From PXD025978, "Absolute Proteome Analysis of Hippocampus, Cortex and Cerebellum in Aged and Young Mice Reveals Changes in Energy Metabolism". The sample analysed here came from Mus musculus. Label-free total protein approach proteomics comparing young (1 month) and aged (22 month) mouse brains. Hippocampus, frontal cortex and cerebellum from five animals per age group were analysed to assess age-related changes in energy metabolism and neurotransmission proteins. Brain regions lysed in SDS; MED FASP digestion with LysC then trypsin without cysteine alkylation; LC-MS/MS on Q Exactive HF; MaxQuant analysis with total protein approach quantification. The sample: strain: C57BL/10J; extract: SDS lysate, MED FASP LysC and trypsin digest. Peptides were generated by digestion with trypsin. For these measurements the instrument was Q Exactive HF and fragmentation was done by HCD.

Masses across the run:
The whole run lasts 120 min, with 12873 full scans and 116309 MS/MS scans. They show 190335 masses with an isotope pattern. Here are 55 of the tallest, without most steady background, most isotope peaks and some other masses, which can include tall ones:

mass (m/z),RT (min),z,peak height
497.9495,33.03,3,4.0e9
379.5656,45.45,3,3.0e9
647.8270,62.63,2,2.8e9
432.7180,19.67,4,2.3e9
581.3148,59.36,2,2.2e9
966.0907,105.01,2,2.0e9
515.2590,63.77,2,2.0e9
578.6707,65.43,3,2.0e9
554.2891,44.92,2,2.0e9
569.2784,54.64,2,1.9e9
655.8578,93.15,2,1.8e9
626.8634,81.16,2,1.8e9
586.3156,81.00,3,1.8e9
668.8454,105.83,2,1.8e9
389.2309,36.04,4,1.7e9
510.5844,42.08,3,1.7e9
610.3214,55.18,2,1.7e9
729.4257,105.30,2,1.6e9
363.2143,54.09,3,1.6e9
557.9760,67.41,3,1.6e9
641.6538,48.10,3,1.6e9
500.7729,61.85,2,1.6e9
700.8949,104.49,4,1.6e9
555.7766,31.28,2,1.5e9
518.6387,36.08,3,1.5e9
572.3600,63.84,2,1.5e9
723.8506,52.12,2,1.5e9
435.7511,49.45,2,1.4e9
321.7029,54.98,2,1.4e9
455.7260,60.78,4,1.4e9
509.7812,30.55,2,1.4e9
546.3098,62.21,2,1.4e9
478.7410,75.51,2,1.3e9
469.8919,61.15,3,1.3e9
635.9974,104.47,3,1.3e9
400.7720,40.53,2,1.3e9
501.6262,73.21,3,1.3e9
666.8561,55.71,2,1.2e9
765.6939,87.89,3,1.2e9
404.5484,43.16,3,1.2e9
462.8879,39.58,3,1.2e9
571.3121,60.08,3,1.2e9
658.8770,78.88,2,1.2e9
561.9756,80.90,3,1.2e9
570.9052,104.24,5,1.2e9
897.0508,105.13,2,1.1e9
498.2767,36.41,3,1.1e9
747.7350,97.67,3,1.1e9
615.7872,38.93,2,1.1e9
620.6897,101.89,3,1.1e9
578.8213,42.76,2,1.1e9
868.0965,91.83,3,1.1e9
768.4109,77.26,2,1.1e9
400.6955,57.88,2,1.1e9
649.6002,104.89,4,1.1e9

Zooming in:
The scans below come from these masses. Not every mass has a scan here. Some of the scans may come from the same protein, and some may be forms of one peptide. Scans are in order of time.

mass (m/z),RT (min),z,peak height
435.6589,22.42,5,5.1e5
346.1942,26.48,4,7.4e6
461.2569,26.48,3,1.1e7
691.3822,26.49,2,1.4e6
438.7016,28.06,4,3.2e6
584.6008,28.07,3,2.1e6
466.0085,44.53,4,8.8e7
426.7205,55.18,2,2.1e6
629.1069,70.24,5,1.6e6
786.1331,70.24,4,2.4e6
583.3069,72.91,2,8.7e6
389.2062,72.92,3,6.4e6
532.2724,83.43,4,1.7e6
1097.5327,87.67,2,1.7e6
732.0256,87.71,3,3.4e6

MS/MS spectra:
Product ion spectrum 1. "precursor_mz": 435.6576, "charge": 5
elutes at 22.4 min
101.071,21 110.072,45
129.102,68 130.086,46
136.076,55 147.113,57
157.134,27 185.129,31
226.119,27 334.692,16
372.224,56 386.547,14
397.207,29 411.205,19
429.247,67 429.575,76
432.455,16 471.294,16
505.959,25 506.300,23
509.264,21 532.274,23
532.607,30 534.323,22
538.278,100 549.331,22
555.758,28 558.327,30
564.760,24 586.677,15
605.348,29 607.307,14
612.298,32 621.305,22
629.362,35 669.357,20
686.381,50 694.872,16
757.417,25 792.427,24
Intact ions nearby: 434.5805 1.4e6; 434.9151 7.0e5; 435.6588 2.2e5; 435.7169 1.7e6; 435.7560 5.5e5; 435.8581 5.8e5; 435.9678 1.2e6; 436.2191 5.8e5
Peak assignments: -
Candidates: unassigned

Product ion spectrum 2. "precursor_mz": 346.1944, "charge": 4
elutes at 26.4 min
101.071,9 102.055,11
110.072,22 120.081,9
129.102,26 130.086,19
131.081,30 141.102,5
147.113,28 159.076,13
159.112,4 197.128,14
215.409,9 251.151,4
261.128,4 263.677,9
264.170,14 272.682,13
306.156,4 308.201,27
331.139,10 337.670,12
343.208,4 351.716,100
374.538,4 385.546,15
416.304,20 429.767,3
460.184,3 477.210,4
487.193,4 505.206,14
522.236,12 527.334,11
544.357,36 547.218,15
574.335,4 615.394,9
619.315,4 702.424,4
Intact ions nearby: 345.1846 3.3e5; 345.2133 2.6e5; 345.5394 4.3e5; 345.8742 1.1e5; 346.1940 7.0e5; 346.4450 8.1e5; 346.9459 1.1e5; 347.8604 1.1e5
Peak assignments: 147.113 (y1 +K) | 544.357 (y4 +QIR) | 272.682 (y4++) | 615.394 (y5 +A) | 308.201 (y5++) | 702.424 (y6 +S) | 351.716 (y6++) | 385.546 (y10+++) | 129.102 (y1-H2O) | 130.086 (y1-NH3) | 527.334 (y4-NH3) | 264.170 (y4-NH3++) | 477.210 (b4-NH3) | 131.081 (internal-SA-CO) | 159.076 (internal-SA) | 251.151 (internal-IH) | 101.071 (imm Q) | 102.055 (imm E) | 110.072 (imm H)
Candidates:
* NIHESVSAQIRK - 0.99

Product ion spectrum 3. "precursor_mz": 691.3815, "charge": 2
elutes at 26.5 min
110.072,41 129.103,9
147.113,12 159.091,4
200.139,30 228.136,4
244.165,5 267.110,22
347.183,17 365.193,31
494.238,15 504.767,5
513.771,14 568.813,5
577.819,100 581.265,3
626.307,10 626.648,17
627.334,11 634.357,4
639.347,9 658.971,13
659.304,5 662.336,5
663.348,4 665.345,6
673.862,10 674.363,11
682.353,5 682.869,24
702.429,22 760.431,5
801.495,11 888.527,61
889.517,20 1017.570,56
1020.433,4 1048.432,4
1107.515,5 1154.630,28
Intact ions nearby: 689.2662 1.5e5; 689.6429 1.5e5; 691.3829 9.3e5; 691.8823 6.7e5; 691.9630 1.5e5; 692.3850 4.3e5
Peak assignments: 147.113 (y1 +K) | 702.429 (y6) | 801.495 (y7 +V) | 888.527 (y8 +S) | 1017.570 (y9 +E) | 1154.630 (y10 +H) | 577.819 (y10++) | 634.357 (y11++ +I) | 228.136 (b2 +NI) | 365.193 (b3 +H) | 494.238 (b4 +E) | 581.265 (b5 +S) | 129.103 (y1-H2O) | 568.813 (y10-H2O++) | 347.183 (b3-H2O) | 200.139 (a2) | 682.869 (p-NH3++) | 267.110 (internal-HE) | 110.072 (imm H)
Candidates:
* NIHESVSAQIRK - 0.99

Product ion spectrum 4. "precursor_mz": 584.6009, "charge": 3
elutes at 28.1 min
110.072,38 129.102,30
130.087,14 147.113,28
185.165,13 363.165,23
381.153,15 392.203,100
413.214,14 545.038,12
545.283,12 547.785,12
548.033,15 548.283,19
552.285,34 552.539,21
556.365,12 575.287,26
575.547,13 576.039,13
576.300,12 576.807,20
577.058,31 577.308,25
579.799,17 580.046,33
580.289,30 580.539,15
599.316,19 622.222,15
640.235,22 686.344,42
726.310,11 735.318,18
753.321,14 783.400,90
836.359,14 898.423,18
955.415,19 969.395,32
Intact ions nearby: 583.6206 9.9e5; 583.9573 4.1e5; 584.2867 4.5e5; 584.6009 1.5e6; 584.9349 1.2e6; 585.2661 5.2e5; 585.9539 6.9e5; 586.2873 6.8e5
Peak assignments: 147.113 (y1 +K) | 413.214 (y3 +HE) | 599.316 (y5 +SV) | 686.344 (y6 +S) | 783.400 (y7 +P) | 392.203 (y7++) | 898.423 (y8 +D) | 381.153 (b3 +DQH) | 640.235 (b6 +N(deam)GS) | 753.321 (b7 +L) | 969.395 (b9 +TD) | 129.102 (y1-H2O) | 130.087 (y1-NH3) | 547.785 (y10-H2O++) | 622.222 (b6-H2O) | 735.318 (b7-H2O) | 836.359 (b8-H2O) | 110.072 (imm H)
Candidates:
* DQHN(deam)GSLTDPSSVHEK - 0.95

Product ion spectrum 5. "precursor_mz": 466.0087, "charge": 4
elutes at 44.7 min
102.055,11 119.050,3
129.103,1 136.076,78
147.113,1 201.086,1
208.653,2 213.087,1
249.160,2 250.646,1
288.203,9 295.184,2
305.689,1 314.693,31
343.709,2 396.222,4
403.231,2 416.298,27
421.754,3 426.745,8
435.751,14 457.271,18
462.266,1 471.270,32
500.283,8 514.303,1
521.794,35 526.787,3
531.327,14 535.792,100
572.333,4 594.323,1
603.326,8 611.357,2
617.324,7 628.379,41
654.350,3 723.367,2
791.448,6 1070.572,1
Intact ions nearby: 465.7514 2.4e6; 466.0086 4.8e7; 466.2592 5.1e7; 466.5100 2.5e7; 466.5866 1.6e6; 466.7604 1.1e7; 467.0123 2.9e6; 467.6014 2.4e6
Peak assignments: -
Candidates: unknown

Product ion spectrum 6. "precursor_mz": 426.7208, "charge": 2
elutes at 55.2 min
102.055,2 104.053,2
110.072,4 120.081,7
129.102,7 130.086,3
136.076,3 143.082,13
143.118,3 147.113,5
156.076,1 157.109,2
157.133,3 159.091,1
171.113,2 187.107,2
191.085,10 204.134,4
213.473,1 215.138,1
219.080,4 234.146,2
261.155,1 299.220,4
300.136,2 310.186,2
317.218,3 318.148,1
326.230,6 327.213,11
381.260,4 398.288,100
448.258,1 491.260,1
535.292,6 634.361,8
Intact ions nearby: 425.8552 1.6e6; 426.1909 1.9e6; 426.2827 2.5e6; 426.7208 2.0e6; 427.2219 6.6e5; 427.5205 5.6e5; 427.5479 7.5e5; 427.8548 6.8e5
Peak assignments: 147.113 (y1 +K) | 204.134 (y2 +G) | 317.218 (y3 +L) | 448.258 (y4 +M) | 535.292 (y5 +S) | 634.361 (y6 +V) | 219.080 (b2 +SM) | 318.148 (b3 +V) | 129.102 (y1-H2O) | 130.086 (y1-NH3) | 187.107 (y2-NH3) | 300.136 (b3-H2O) | 191.085 (a2) | 104.053 (imm M)
Candidates:
* SMVSMLGK - 0.99

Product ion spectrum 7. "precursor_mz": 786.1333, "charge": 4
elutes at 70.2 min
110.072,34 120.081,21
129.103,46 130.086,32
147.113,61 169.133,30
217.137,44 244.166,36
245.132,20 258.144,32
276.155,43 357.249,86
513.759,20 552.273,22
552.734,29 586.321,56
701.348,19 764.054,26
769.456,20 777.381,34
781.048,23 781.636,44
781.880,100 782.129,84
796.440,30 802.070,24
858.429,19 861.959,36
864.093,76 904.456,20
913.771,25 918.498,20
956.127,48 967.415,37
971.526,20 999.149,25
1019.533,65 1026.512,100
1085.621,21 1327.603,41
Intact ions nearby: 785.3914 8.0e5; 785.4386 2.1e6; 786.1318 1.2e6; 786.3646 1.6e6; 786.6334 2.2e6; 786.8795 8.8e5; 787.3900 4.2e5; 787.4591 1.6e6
Peak assignments: 147.113 (y1 +K) | 276.155 (y2 +E) | 552.273 (y4 +FE) | 967.415 (y8) | 552.734 (y9++ +H) | 796.440 (b14++) | 861.959 (b15++ +M) | 918.498 (b16++ +I) | 1019.533 (b18++ +SD) | 802.070 (b21+++ +HND) | 864.093 (b23+++ +AD) | 956.127 (b25+++ +FE) | 999.149 (b26+++ +E) | 129.103 (y1-H2O) | 130.086 (y1-NH3) | 258.144 (y2-H2O) | 781.636 (p-H2O++++) | 781.880 (p-NH3++++) | 110.072 (imm H) | 120.081 (imm F) | 782.129 (p-NH3++++ M+1)
Candidates:
* QRPQATAEQIRLAQMISDHNDADFEEK - 0.90
Likely interfering peptide: LMGDEPDLDPDINK (2+, m/z 786.37): 245.132 (b2) | 586.321 (y5) | 701.348 (y6) | 1026.512 (y9) | 1327.603 (y12)

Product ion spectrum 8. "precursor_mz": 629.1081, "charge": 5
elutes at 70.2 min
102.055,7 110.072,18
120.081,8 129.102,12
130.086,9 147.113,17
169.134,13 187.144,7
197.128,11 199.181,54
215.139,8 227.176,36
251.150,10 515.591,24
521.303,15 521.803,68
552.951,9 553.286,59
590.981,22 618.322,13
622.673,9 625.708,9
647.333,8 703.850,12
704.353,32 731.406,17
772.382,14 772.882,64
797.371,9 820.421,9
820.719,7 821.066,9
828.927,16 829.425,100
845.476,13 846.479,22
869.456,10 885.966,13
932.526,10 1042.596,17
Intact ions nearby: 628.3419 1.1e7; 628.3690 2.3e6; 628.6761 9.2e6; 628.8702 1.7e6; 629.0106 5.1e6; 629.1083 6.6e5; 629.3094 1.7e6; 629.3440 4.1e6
Peak assignments: 147.113 (y1 +K) | 820.719 (y21+++) | 129.102 (y1-H2O) | 130.086 (y1-NH3) | 553.286 (b10-H2O++) | 625.708 (p-NH3^5) | 102.055 (imm E) | 110.072 (imm H) | 120.081 (imm F)
Candidates:
* QRPQATAEQIRLAQMISDHNDADFEEK - 0.60
* something else - 0.40

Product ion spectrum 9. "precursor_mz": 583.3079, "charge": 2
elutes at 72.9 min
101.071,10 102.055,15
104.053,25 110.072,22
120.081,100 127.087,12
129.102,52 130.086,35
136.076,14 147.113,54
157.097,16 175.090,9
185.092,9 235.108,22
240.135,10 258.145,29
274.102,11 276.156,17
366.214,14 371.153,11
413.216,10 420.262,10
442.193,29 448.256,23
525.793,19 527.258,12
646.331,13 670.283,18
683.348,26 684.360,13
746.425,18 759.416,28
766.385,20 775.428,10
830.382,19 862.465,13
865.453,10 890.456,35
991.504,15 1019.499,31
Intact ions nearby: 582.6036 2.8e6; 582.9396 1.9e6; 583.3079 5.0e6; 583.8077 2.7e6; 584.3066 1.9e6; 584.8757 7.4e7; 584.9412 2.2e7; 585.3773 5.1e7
Peak assignments: 147.113 (y1 +K) | 276.156 (y2 +E) | 525.793 (y8++) | 646.331 (b5) | 759.416 (b6 +L) | 890.456 (b7 +M) | 1019.499 (b8 +E) | 129.102 (y1-H2O) | 130.086 (y1-NH3) | 258.145 (y2-H2O) | 235.108 (a2) | 862.465 (a7) | 991.504 (a8) | 102.055 (imm E) | 104.053 (imm M) | 120.081 (imm F)
Candidates:
* DFIRNLMEK - 0.99

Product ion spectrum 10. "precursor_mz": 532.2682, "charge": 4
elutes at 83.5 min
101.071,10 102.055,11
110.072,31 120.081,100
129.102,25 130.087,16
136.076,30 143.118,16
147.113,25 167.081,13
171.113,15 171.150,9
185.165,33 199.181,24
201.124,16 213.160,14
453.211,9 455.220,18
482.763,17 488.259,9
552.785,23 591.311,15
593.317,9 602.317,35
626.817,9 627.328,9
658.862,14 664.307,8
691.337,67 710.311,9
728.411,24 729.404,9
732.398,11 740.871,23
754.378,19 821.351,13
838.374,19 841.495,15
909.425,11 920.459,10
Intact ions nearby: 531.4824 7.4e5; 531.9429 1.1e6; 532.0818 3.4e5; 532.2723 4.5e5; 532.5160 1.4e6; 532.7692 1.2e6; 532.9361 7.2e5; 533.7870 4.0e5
Peak assignments: 147.113 (y1 +K) | 488.259 (y8++) | 552.785 (y9++ +E) | 602.317 (y10++ +V) | 658.862 (y11++ +L) | 732.398 (y12++ +F) | 129.102 (y1-H2O) | 130.087 (y1-NH3) | 593.317 (y10-H2O++) | 102.055 (a1) | 110.072 (imm H) | 120.081 (imm F) | 136.076 (imm Y)
Candidates:
* EMSDVTFLVEGRPFYAHK - 0.90

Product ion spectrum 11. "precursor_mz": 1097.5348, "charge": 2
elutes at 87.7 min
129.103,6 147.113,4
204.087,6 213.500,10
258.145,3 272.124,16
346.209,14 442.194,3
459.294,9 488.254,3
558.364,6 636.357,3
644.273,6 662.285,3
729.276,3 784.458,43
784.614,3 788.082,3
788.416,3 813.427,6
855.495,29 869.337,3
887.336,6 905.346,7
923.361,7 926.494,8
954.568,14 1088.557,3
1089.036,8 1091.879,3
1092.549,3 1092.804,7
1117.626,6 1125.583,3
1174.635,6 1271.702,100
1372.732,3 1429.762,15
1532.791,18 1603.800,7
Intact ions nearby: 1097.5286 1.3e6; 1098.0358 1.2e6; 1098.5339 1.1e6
Peak assignments: 147.113 (y1 +K) | 346.209 (y3 +AQ) | 459.294 (y4 +L) | 558.364 (y5 +V) | 784.458 (y7 +PE) | 855.495 (y8 +A) | 954.568 (y9 +V) | 1117.626 (y10 +Y) | 1174.635 (y11 +G) | 1271.702 (y12 +P) | 636.357 (y12++) | 1372.732 (y13 +T) | 1429.762 (y14 +G) | 1532.791 (y15 +C) | 1603.800 (y16 +A) | 272.124 (b3 +GDV) | 662.285 (b7) | 923.361 (b10 +CGT) | 129.103 (y1-H2O) | 258.145 (y2-NH3) | 644.273 (b7-H2O) | 905.346 (b10-H2O) | 1089.036 (p-NH3++) | 488.254 (internal-PGYVA)
Candidates:
* GDVMSTACGTPGYVAPEVLAQK - 0.99

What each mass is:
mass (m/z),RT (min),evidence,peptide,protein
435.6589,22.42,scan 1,unlabelled,-
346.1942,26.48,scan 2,NIHESVSAQIRK,Camk1d
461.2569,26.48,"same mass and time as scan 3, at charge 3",NIHESVSAQIRK,Camk1d
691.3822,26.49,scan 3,NIHESVSAQIRK,Camk1d
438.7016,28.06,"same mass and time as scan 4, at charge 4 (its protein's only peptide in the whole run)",DQHN(deam)GSLTDPSSVHEK,Vmp1 (rests on one peptide)
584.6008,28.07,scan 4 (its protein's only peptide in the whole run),DQHN(deam)GSLTDPSSVHEK,Vmp1 (rests on one peptide)
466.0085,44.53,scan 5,unlabelled,-
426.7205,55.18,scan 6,SMVSMLGK,Ubap2l
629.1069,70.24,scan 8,QRPQATAEQIRLAQMISDHNDADFEEK (uncertain),"Ubap2l, if the peptide is right"
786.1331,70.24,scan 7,QRPQATAEQIRLAQMISDHNDADFEEK,Ubap2l
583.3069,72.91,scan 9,DFIRNLMEK,Camk1d
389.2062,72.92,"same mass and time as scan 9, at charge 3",DFIRNLMEK,Camk1d
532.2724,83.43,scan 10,EMSDVTFLVEGRPFYAHK,Abtb3
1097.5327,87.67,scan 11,GDVMSTACGTPGYVAPEVLAQK,Camk1d
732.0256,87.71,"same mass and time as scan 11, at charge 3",GDVMSTACGTPGYVAPEVLAQK,Camk1d

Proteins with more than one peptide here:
- Scans 2, 3, 9 and 11: 3 peptides of Calcium/calmodulin-dependent protein kinase type 1D (Camk1d, Q8BW96). These scans cover residues 175-196, 254-262 and 288-299 of its 385 residues.
- Scans 6 and 7: 2 peptides of Ubiquitin-associated protein 2-like (Ubap2l, Q80X50). These scans cover residues 27-53 and 357-364 of its 1107 residues. Scan 8 may belong here too.